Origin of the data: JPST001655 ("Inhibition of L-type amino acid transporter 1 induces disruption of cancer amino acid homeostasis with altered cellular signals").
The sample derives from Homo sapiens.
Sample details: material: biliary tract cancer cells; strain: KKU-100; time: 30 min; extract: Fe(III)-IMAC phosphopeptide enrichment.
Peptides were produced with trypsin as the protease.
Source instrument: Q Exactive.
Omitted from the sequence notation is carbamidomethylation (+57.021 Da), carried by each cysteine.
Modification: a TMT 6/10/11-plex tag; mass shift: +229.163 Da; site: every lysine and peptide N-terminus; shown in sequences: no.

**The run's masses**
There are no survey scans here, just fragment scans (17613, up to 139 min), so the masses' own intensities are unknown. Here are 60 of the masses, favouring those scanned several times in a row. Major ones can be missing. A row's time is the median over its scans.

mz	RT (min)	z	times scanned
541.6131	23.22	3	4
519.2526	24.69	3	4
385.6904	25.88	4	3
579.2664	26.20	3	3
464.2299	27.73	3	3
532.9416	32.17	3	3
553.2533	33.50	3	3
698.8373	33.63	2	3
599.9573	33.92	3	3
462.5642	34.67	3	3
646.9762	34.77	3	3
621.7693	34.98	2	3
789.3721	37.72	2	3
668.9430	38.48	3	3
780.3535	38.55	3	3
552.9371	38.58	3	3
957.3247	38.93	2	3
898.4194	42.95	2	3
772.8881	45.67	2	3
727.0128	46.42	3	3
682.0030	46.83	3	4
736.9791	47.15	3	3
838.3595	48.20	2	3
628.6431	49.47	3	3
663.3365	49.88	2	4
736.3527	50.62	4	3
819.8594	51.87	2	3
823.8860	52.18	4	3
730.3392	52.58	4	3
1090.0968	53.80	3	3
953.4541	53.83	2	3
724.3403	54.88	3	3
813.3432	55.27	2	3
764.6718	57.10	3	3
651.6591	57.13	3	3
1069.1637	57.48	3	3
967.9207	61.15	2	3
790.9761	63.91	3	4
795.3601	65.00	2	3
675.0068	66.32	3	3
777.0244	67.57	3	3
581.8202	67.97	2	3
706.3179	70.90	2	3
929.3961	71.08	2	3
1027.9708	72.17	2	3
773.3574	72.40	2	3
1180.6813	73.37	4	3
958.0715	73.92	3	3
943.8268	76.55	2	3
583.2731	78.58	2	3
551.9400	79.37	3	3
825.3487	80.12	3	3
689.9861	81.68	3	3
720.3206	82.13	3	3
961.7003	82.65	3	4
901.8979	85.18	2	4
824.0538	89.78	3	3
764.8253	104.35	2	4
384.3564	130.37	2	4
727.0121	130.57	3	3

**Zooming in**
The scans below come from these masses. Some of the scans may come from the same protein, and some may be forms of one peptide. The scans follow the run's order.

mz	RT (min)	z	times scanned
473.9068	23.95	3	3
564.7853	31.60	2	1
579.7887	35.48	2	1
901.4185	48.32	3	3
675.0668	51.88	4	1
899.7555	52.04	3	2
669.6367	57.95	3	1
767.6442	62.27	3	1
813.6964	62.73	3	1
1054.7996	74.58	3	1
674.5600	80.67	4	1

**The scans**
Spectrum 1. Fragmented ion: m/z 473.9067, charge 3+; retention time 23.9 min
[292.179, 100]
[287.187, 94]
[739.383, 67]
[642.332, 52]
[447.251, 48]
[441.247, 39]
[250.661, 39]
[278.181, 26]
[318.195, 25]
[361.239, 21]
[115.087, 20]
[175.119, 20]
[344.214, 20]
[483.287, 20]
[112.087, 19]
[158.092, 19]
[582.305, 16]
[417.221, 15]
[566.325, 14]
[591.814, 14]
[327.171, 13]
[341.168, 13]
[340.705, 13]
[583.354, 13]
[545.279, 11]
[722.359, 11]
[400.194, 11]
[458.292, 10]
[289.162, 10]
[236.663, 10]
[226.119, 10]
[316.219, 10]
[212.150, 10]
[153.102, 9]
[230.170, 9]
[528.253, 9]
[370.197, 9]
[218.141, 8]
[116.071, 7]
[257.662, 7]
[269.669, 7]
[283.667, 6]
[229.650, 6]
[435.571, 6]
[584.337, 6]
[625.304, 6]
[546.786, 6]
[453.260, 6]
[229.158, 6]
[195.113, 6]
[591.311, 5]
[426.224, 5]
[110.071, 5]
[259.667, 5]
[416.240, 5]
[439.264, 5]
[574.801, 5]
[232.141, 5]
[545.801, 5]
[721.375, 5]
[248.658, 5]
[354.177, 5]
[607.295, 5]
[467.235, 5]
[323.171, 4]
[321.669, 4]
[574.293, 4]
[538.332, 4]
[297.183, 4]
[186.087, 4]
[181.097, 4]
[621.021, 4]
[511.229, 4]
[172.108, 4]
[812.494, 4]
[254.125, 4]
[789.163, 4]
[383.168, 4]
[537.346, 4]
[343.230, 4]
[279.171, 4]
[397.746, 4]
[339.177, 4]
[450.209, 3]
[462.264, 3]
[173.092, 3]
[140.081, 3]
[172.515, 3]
Fragment matches: 175.119 y1, 232.141 y2, 289.162 y3, 417.221 y4, 545.279 y5, 642.332 y6, 321.669 y6 2+, 739.383 y7, 370.197 y7 2+, 344.214 b2, 250.661 b3 2+, 341.168 b4 2+, 158.092 y1-NH3, 400.194 y4-NH3, 528.253 y5-NH3, 625.304 y6-NH3, 722.359 y7-NH3, 483.287 b3-NH3, 583.354 b4-H3PO4, 292.179 b4-H3PO4 2+, 340.705 b5-H3PO4 2+, 453.260 b7-H3PO4 2+, 545.801 b9-H3PO4 2+, 316.219 a2, 441.247 prec-H3PO4 3+, 186.087 internal-QG, 195.113 internal-PP, 226.119 internal-PQ, 323.171 internal-PPQ, 354.177 internal-PQQ, 112.087 imm(R-NH3), 230.170 cleaved tag
Hits:
* GGRT[Phospho]PPQQGGR | very strong
Source protein: Coiled-coil domain-containing protein 9 (CCDC9, Q9Y3X0)

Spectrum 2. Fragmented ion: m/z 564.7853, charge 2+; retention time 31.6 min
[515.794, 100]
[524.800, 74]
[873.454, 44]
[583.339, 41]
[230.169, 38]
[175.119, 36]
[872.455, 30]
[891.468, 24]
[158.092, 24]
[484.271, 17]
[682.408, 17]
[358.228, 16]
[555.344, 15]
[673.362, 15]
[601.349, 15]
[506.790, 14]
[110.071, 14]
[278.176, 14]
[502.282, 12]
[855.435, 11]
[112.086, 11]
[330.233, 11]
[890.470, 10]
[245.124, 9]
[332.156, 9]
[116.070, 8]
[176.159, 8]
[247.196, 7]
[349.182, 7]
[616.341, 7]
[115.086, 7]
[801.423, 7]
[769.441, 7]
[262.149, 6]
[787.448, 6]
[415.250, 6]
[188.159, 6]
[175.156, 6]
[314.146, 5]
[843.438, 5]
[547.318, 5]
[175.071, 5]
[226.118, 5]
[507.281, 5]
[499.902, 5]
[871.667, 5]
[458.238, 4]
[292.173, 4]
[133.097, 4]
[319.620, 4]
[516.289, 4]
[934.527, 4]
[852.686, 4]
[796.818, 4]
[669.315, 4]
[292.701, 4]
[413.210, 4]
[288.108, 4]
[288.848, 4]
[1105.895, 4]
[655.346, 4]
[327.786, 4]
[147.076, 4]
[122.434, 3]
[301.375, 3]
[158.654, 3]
Fragment matches: 175.119 y1, 262.149 y2, 349.182 y3, 547.318 y5, 358.228 b1, 415.250 b2, 158.092 y1-NH3, 245.124 y2-NH3, 332.156 y3-NH3, 616.341 y6-H3PO4, 673.362 y7-H3PO4, 484.271 b3-H3PO4, 583.339 b4-H3PO4, 682.408 b5-H3PO4, 769.441 b6-H3PO4, 330.233 a1, 515.794 prec-H3PO4 2+, 147.076 internal-SS-CO, 175.071 internal-SS, 112.086 imm(R-NH3), 230.169 cleaved tag
Hits:
* QGS[Phospho]VVSSR | very strong
Source protein: FERM domain-containing protein 8 (FRMD8, Q9BZ67)

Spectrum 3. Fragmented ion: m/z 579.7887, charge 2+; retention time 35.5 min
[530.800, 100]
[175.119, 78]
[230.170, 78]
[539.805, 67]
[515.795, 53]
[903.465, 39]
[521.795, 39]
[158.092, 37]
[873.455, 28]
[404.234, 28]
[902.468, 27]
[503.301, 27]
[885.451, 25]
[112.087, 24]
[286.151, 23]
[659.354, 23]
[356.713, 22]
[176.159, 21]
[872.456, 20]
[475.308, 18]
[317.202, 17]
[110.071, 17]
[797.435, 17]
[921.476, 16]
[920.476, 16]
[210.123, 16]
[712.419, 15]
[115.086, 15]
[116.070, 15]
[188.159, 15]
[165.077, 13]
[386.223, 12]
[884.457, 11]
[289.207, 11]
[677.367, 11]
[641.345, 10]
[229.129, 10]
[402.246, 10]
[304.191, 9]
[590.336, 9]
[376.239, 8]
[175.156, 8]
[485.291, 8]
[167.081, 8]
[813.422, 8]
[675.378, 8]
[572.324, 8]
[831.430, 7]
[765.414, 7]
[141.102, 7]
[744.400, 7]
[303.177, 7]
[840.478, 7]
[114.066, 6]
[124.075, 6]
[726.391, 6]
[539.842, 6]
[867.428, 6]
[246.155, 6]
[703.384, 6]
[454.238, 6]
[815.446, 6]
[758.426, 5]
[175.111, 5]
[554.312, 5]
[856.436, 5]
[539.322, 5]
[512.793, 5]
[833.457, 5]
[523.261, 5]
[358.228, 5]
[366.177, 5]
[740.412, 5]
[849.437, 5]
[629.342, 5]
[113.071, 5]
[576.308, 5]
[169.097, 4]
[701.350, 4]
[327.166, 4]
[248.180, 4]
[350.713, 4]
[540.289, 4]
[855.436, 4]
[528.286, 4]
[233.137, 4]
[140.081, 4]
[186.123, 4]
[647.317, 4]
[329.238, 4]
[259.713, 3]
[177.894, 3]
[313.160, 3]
Fragment matches: 175.119 y1, 246.155 y2, 303.177 y3, 402.246 y4, 317.202 b1, 404.234 b2, 503.301 b3, 590.336 b4, 158.092 y1-NH3, 229.129 y2-NH3, 286.151 y3-NH3, 744.400 y8-H3PO4, 386.223 b2-H2O, 485.291 b3-H2O, 572.324 b4-H2O, 659.354 b5-H3PO4, 758.426 b6-H3PO4, 815.446 b7-H3PO4, 289.207 a1, 376.239 a2, 475.308 a3, 530.800 prec-H3PO4 2+, 112.087 imm(R-NH3), 230.170 cleaved tag
Hits:
* SSVSS[Phospho]VGAR | strong
* SSVS[Phospho]SVGAR | very weak
Source protein: FERM domain-containing protein 8 (FRMD8, Q9BZ67) (or a close relative)

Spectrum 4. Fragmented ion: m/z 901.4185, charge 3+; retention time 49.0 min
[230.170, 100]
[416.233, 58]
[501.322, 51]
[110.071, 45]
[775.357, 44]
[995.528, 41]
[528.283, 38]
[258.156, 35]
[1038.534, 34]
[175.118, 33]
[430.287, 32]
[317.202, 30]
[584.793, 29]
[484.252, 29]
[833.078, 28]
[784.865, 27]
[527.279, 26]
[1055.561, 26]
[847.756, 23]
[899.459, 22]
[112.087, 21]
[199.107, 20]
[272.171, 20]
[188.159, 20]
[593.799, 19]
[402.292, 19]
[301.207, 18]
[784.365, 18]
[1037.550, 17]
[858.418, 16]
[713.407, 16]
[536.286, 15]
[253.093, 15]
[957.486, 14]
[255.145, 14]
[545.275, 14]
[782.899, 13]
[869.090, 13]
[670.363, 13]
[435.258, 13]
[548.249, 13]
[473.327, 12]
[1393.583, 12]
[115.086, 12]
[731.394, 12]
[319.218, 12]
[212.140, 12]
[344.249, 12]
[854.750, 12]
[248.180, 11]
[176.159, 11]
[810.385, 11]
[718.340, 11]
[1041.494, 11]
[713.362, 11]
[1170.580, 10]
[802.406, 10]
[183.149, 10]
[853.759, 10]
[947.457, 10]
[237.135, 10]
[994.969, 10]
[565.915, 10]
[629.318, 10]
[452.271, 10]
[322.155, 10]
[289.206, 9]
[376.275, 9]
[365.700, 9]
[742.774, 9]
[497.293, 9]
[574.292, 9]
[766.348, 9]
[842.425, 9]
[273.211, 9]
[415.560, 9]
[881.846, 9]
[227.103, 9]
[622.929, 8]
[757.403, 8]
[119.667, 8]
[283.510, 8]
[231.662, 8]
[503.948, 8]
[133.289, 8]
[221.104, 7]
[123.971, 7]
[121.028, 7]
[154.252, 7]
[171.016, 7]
Fragment matches: 175.118 y1, 272.171 y2, 258.156 y4 2+, 365.700 y6 2+, 1055.561 y9, 528.283 y9 2+, 1170.580 y10, 317.202 b1, 430.287 b2, 501.322 b3, 713.407 b5, 435.258 b6 2+, 255.145 y2-NH3, 497.293 y4-H2O, 713.362 y6-NH3, 1037.550 y9-H2O, 1038.534 y9-NH3, 527.279 b8-H3PO4 2+, 584.793 b9-H3PO4 2+, 775.357 b12-H3PO4 2+, 994.969 b16-H3PO4 2+, 289.206 a1, 402.292 a2, 473.327 a3, 110.071 imm(H), 112.087 imm(R-NH3), 230.170 cleaved tag
Hits:
* SLAPDRS[Phospho]DDEHDPLDNTSRPR | very strong
Source protein: Unconventional myosin-XVIIIa (MYO18A, Q92614)

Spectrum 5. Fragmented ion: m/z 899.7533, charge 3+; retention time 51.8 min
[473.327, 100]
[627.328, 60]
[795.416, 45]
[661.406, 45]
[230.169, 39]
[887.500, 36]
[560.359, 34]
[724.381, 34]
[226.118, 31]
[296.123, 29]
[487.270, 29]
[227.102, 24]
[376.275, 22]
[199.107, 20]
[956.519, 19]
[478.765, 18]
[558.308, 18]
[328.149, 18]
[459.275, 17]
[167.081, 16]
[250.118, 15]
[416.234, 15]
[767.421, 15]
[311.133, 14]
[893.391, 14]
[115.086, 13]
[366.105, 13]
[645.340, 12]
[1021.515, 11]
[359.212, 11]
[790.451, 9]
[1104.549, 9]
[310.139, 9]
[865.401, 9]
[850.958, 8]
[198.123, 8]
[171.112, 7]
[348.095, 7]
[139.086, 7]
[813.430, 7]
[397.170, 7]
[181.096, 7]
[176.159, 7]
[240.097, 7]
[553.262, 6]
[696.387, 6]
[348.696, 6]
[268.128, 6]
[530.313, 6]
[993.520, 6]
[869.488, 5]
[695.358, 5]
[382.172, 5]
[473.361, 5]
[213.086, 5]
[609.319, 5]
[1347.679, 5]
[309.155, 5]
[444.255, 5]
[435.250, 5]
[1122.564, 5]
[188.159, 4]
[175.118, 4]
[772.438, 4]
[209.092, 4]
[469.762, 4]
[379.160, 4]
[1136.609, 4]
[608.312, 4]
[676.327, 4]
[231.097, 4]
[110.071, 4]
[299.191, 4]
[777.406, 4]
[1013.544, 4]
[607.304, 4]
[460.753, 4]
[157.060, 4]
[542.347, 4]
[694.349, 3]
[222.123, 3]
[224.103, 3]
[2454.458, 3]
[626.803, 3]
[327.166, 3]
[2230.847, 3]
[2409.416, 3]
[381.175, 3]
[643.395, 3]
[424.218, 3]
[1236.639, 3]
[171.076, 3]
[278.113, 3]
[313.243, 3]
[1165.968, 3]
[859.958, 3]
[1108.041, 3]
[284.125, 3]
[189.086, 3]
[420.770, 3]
Fragment matches: 376.275 y1, 473.327 y2, 560.359 y3, 661.406 y4, 790.451 y5, 887.500 y6, 444.255 y6 2+, 626.803 y9 2+, 359.212 b1, 416.234 b2, 487.270 b3, 558.308 b4, 645.340 b5, 813.430 b7, 542.347 y3-H2O, 643.395 y4-H2O, 772.438 y5-H2O, 869.488 y6-H2O, 435.250 y6-H2O 2+, 956.519 y7-H3PO4, 478.765 y7-H3PO4 2+, 627.328 b5-H2O, 724.381 b6-H2O, 795.416 b7-H2O, 1021.515 b9-H2O, 1122.564 b10-H3PO4, 1347.679 b12-H3PO4, 459.275 a3, 530.313 a4, 171.076 internal-TS-H2O, 171.112 internal-PT-CO, 181.096 internal-PT-H2O, 189.086 internal-TS, 198.123 internal-PQ-CO, 199.107 internal-PT, 209.092 internal-PE-H2O, 213.086 internal-ET-H2O, 226.118 internal-PQ, 227.102 internal-PE, 231.097 internal-ET, 309.155 internal-QPT-H2O, 310.139 internal-PET-H2O, 327.166 internal-QPT, 328.149 internal-PET, 348.095 internal-PTS[Phospho]-H2O, 366.105 internal-PTS[Phospho], 424.218 internal-PQPT, 230.169 cleaved tag
Hits:
* EGAASPAPET[Phospho]PQPTS[Phospho]PETSPK | weak
* EGAAS[Phospho]PAPETPQPTS[Phospho]PETSPK | very weak
Source protein: Coiled-coil domain-containing protein 9 (CCDC9, Q9Y3X0)

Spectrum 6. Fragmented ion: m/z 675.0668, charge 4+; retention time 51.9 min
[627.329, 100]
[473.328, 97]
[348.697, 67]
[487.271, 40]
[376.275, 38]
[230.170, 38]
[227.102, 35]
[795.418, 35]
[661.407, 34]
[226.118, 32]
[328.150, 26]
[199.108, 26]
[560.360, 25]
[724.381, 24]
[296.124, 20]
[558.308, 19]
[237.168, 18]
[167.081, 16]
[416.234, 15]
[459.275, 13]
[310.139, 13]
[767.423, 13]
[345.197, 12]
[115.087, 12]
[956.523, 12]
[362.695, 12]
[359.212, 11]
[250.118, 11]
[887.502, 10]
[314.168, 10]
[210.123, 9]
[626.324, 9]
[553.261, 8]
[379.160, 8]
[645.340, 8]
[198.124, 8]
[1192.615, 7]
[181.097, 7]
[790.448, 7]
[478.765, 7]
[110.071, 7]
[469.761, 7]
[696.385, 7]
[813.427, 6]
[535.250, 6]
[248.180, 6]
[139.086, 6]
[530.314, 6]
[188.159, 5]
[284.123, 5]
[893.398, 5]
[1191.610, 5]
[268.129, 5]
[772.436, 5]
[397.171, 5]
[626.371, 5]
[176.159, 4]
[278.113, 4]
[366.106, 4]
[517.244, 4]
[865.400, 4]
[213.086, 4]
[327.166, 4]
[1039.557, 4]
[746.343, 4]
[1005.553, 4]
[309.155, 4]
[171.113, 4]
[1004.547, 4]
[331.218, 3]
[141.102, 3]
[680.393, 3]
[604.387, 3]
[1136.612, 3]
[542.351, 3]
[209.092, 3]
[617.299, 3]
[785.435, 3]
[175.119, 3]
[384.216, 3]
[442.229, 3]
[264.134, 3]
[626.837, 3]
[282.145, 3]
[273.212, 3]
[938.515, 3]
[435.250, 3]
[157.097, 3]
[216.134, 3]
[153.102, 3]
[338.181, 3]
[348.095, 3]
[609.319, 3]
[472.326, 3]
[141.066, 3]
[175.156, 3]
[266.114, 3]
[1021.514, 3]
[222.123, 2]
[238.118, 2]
Fragment matches: 376.275 y1, 473.328 y2, 237.168 y2 2+, 560.360 y3, 661.407 y4, 790.448 y5, 887.502 y6, 359.212 b1, 416.234 b2, 487.271 b3, 558.308 b4, 893.398 b7, 542.351 y3-H2O, 772.436 y5-H2O, 435.250 y6-H2O 2+, 956.523 y7-H3PO4, 478.765 y7-H3PO4 2+, 627.329 b5-H3PO4, 724.381 b6-H3PO4, 795.418 b7-H3PO4, 1021.514 b9-H3PO4, 331.218 a1, 459.275 a3, 530.314 a4, 865.400 a7, 171.113 internal-TP-CO, 181.097 internal-TP-H2O, 198.124 internal-PQ-CO, 199.108 internal-TP, 209.092 internal-PE-H2O, 226.118 internal-PQ, 227.102 internal-PE, 309.155 internal-TPQ-H2O, 310.139 internal-PET-H2O, 327.166 internal-TPQ, 328.150 internal-PET, 348.095 internal-PTS[Phospho]-H2O, 366.106 internal-PTS[Phospho], 553.261 internal-PETPQ, 230.170 cleaved tag
Hits:
* EGAAS[Phospho]PAPETPQPTS[Phospho]PETSPK | moderate
* EGAASPAPET[Phospho]PQPTS[Phospho]PETSPK | very weak
* EGAAS[Phospho]PAPET[Phospho]PQPTSPETSPK | very weak
Source protein: Coiled-coil domain-containing protein 9 (CCDC9, Q9Y3X0)

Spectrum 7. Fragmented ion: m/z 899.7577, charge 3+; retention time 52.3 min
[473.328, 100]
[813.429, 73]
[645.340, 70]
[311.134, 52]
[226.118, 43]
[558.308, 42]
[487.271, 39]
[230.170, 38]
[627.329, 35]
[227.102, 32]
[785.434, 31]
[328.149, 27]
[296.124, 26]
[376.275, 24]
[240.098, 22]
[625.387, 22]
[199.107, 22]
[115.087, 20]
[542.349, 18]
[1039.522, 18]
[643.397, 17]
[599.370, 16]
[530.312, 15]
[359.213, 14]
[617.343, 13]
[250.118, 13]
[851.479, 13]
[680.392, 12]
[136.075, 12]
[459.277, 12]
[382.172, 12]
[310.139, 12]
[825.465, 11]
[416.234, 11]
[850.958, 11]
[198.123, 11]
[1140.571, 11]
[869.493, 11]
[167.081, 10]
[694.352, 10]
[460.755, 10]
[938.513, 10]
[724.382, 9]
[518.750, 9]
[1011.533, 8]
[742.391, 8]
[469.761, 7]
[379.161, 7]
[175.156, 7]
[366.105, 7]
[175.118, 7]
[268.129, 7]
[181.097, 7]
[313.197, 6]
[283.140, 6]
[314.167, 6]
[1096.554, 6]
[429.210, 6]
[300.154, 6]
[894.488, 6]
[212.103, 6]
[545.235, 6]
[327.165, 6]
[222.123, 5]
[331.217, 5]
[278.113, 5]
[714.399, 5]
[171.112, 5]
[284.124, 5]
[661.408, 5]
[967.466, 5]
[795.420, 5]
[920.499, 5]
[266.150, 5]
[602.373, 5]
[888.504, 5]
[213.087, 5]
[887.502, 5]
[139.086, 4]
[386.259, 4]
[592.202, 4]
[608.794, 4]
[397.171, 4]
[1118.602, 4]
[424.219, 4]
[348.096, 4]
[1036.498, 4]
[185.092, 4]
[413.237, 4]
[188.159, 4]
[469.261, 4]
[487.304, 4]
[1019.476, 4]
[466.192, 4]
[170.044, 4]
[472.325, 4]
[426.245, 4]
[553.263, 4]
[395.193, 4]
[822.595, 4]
Fragment matches: 376.275 y1, 473.328 y2, 967.466 y6, 359.213 b1, 416.234 b2, 487.271 b3, 558.308 b4, 645.340 b5, 742.391 b6, 813.429 b7, 1039.522 b9, 1140.571 b10, 542.349 y3-H3PO4, 643.397 y4-H3PO4, 869.493 y6-H3PO4, 1036.498 y7-H3PO4, 518.750 y7-H3PO4 2+, 469.261 b3-H2O, 627.329 b5-H2O, 724.382 b6-H2O, 795.420 b7-H2O, 331.217 a1, 459.277 a3, 530.312 a4, 617.343 a5, 714.399 a6, 785.434 a7, 1011.533 a9, 167.081 internal-SP-H2O, 171.112 internal-TP-CO, 181.097 internal-TP-H2O, 185.092 internal-SP, 198.123 internal-PQ-CO, 199.107 internal-TP, 226.118 internal-PQ, 227.102 internal-PE, 266.150 internal-PAP, 310.139 internal-PET-H2O, 327.165 internal-TPQ, 328.149 internal-PET, 348.096 internal-PTS[Phospho]-H2O, 366.105 internal-PTS[Phospho], 395.193 internal-PAPE, 424.219 internal-TPQP, 553.263 internal-PETPQ, 592.202 internal-PTS[Phospho]PE, 230.170 cleaved tag
Hits:
* EGAASPAPETPQPTS[Phospho]PETS[Phospho]PK | strong
Source protein: Coiled-coil domain-containing protein 9 (CCDC9, Q9Y3X0)

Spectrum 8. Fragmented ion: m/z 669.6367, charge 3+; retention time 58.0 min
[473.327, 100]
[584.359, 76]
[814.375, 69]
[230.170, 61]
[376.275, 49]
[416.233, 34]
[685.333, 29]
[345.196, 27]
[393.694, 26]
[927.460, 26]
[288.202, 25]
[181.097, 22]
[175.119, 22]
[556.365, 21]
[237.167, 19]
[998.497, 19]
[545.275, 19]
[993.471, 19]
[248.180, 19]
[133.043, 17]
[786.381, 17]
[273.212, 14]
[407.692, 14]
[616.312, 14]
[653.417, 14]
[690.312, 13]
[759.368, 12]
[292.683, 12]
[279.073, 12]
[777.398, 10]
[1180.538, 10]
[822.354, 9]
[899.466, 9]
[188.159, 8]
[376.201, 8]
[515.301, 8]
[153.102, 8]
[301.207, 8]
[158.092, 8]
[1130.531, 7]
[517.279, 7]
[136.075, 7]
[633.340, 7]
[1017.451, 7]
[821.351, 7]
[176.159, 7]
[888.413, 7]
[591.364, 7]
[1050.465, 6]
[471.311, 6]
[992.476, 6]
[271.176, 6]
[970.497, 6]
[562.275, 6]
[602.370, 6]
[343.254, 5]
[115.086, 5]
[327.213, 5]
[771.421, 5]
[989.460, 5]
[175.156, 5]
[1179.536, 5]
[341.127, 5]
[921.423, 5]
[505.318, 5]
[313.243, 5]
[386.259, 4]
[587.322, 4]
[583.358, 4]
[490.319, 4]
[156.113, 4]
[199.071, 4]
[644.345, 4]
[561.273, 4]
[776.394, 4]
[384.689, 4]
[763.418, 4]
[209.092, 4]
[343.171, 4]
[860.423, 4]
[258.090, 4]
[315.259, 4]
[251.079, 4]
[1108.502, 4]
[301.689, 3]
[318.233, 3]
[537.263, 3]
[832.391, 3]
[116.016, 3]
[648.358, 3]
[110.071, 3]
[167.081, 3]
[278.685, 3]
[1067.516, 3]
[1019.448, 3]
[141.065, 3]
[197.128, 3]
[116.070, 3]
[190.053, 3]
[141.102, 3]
Fragment matches: 376.275 y1, 473.327 y2, 237.167 y2 2+, 376.201 y4 2+, 301.207 b1, 416.233 b2, 545.275 b3, 616.312 b4, 556.365 y3-H3PO4, 278.685 y3-H3PO4 2+, 653.417 y4-H3PO4, 327.213 y4-H3PO4 2+, 685.333 b5-H3PO4, 814.375 b6-H3PO4, 927.460 b7-H3PO4, 998.497 b8-H3PO4, 273.212 a1, 517.279 a3, 133.043 imm(C(cam)), 230.170 cleaved tag
Hits:
* ADEAS[Phospho]ELACPT[Phospho]PK | very strong
Source protein: Fatty acid synthase (FASN, P49327)

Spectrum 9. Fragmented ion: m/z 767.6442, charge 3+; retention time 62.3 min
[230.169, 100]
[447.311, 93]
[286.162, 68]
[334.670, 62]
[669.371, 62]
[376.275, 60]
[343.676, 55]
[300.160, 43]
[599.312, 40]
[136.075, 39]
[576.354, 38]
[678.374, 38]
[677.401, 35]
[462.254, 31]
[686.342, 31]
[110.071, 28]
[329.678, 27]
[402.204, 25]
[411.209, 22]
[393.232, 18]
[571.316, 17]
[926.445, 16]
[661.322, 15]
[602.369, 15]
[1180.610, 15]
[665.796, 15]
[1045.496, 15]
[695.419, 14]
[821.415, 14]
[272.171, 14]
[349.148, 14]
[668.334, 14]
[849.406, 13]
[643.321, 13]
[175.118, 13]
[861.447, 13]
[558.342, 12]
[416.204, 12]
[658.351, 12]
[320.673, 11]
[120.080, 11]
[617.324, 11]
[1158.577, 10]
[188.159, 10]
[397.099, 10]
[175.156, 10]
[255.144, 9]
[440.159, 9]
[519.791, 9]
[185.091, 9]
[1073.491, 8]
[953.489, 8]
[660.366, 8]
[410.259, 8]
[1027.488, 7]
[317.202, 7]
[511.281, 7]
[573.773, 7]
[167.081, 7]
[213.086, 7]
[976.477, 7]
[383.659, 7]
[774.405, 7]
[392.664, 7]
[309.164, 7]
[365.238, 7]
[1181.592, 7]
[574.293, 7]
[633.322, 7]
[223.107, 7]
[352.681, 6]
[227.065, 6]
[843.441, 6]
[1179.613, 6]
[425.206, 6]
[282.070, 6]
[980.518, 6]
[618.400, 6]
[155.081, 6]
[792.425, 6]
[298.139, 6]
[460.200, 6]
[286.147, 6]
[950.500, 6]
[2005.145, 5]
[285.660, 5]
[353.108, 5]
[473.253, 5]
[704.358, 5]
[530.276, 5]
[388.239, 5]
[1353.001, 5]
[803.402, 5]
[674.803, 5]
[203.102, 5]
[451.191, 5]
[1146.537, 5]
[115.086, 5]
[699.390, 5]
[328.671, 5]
Fragment matches: no ion series assigned
Hits: unassigned

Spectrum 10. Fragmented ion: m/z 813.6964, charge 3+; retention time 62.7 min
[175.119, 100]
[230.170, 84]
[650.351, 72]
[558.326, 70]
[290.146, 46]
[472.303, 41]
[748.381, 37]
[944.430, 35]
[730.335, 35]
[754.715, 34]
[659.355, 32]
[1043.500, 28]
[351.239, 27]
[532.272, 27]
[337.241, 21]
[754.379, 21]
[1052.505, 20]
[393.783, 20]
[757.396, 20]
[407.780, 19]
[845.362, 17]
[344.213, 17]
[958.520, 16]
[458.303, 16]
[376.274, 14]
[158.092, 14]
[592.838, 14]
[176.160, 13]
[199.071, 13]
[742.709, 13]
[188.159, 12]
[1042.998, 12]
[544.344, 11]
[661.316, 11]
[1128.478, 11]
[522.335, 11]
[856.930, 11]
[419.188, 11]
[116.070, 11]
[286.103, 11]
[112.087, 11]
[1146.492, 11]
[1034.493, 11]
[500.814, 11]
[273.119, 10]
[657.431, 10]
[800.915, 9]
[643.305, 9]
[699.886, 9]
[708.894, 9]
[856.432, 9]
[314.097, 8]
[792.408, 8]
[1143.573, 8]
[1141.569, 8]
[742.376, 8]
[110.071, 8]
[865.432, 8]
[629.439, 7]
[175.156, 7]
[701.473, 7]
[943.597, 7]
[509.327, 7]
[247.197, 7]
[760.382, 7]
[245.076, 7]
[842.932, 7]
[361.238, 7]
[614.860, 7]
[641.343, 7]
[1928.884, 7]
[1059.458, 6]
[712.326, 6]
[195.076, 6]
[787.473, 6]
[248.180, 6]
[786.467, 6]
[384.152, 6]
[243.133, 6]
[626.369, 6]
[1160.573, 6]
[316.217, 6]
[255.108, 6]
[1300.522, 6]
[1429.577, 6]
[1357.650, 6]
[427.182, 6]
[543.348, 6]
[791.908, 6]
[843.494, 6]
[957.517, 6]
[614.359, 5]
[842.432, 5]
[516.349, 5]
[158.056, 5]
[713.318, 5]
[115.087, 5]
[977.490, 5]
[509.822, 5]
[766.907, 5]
Fragment matches: 175.119 y1, 290.146 y2, 419.188 y3, 532.272 y4, 661.316 y5, 344.213 b1, 701.473 b2, 351.239 b2 2+, 407.780 b3 2+, 943.597 b4, 472.303 b4 2+, 500.814 b5 2+, 558.326 b6 2+, 158.092 y1-NH3, 273.119 y2-NH3, 643.305 y5-H2O, 730.335 y6-H3PO4, 845.362 y7-H3PO4, 944.430 y8-H3PO4, 1059.458 y9-H3PO4, 592.838 b7-H3PO4 2+, 650.351 b8-H3PO4 2+, 699.886 b9-H3PO4 2+, 757.396 b10-H3PO4 2+, 316.217 a1, 243.133 internal-LE, 245.076 internal-ED, 112.087 imm(R-NH3), 230.170 cleaved tag
Hits:
* NKLEGDS[Phospho]DVDS[Phospho]ELEDR | very strong
Source protein: Unconventional myosin-XVIIIa (MYO18A, Q92614)

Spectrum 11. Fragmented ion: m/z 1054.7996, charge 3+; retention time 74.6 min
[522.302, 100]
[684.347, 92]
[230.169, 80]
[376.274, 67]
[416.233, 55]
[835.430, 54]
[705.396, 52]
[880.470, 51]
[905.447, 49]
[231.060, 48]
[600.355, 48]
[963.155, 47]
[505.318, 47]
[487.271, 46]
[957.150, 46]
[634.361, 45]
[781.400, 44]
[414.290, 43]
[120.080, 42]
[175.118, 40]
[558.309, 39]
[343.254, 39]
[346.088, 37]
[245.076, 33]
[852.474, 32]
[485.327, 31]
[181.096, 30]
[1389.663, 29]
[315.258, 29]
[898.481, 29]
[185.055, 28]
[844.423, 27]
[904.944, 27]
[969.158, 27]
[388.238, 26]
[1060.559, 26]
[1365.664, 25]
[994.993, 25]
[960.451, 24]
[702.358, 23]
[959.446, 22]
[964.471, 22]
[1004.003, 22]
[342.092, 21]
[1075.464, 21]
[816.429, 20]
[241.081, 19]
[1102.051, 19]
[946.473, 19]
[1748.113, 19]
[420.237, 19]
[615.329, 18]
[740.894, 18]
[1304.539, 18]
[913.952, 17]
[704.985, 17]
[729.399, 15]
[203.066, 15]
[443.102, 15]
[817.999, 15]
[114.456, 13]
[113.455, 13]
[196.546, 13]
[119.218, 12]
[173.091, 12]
Fragment matches: 175.118 y1, 522.302 y4, 835.430 y7, 964.471 y8, 1389.663 y12, 416.233 b2, 487.271 b3, 558.309 b4, 615.329 b5, 904.944 y16-H3PO4 2+, 684.347 b6-H3PO4, 781.400 b7-H3PO4, 880.470 b8-H3PO4, 388.238 a2, 120.080 imm(F), 230.169 cleaved tag, 905.447 y16-H3PO4 2+ isotope
Hits:
* GEAAGS[Phospho]PVPT[Phospho]PPRS[Phospho]PAQEEPTDFLSR | weak
Source protein: Bcl-2-like protein 12 (BCL2L12, Q9HB09), if the peptide is right

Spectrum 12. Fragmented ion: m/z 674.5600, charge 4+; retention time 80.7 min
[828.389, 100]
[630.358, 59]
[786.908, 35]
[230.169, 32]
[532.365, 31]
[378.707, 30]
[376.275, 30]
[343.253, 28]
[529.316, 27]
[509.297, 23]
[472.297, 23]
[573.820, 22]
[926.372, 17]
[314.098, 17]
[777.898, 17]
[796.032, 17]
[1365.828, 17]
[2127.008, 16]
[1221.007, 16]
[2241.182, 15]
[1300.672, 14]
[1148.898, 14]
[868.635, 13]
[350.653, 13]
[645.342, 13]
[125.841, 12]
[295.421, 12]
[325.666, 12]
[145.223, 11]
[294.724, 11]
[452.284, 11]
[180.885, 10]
Fragment matches: 376.275 y1, 532.365 y3, 509.297 y7 2+, 573.820 y8 2+, 630.358 y9 2+, 343.253 b1, 472.297 b2, 529.316 b3, 926.372 b6, 786.908 y12-H3PO4 2+, 828.389 b6-H3PO4, 230.169 cleaved tag
Hits:
* LEGDS[Phospho]DVDS[Phospho]ELEDRVDGVK | very strong
Source protein: Unconventional myosin-XVIIIa (MYO18A, Q92614)

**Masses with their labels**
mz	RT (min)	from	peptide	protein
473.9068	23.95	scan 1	GGRT[Phospho]PPQQGGR	CCDC9
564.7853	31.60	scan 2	QGS[Phospho]VVSSR	FRMD8
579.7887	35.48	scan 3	SSVSS[Phospho]VGAR (site uncertain)	FRMD8 (or a close relative)
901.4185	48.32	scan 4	SLAPDRS[Phospho]DDEHDPLDNTSRPR	MYO18A
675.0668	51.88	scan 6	EGAAS[Phospho]PAPETPQPTS[Phospho]PETSPK (site uncertain)	CCDC9
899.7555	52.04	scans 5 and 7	EGAASPAPETPQPTS[Phospho]PETS[Phospho]PK	CCDC9
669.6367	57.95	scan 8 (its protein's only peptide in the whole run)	ADEAS[Phospho]ELACPT[Phospho]PK	FASN (rests on one peptide)
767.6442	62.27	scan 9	not assigned	-
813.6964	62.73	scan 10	NKLEGDS[Phospho]DVDS[Phospho]ELEDR	MYO18A
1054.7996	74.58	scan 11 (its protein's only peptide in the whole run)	GEAAGS[Phospho]PVPT[Phospho]PPRS[Phospho]PAQEEPTDFLSR (only a guess)	BCL2L12, if the peptide is right (rests on one peptide)
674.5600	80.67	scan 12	LEGDS[Phospho]DVDS[Phospho]ELEDRVDGVK	MYO18A

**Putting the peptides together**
- Scans 1, 5, 6 and 7: 2 peptides of Coiled-coil domain-containing protein 9 (CCDC9, Q9Y3X0). These scans cover residues 92-102 and 372-392 of its 531 residues.
- Scans 2 and 3: 2 peptides of FERM domain-containing protein 8 (FRMD8, Q9BZ67). These scans cover residues 20-28 and 406-413 of its 464 residues. 1 of the peptides could also come from a close relative.
- Scans 4, 10 and 12: 3 peptides of Unconventional myosin-XVIIIa (MYO18A, Q92614). These scans cover residues 1964-1984 and 2014-2034 of its 2054 residues.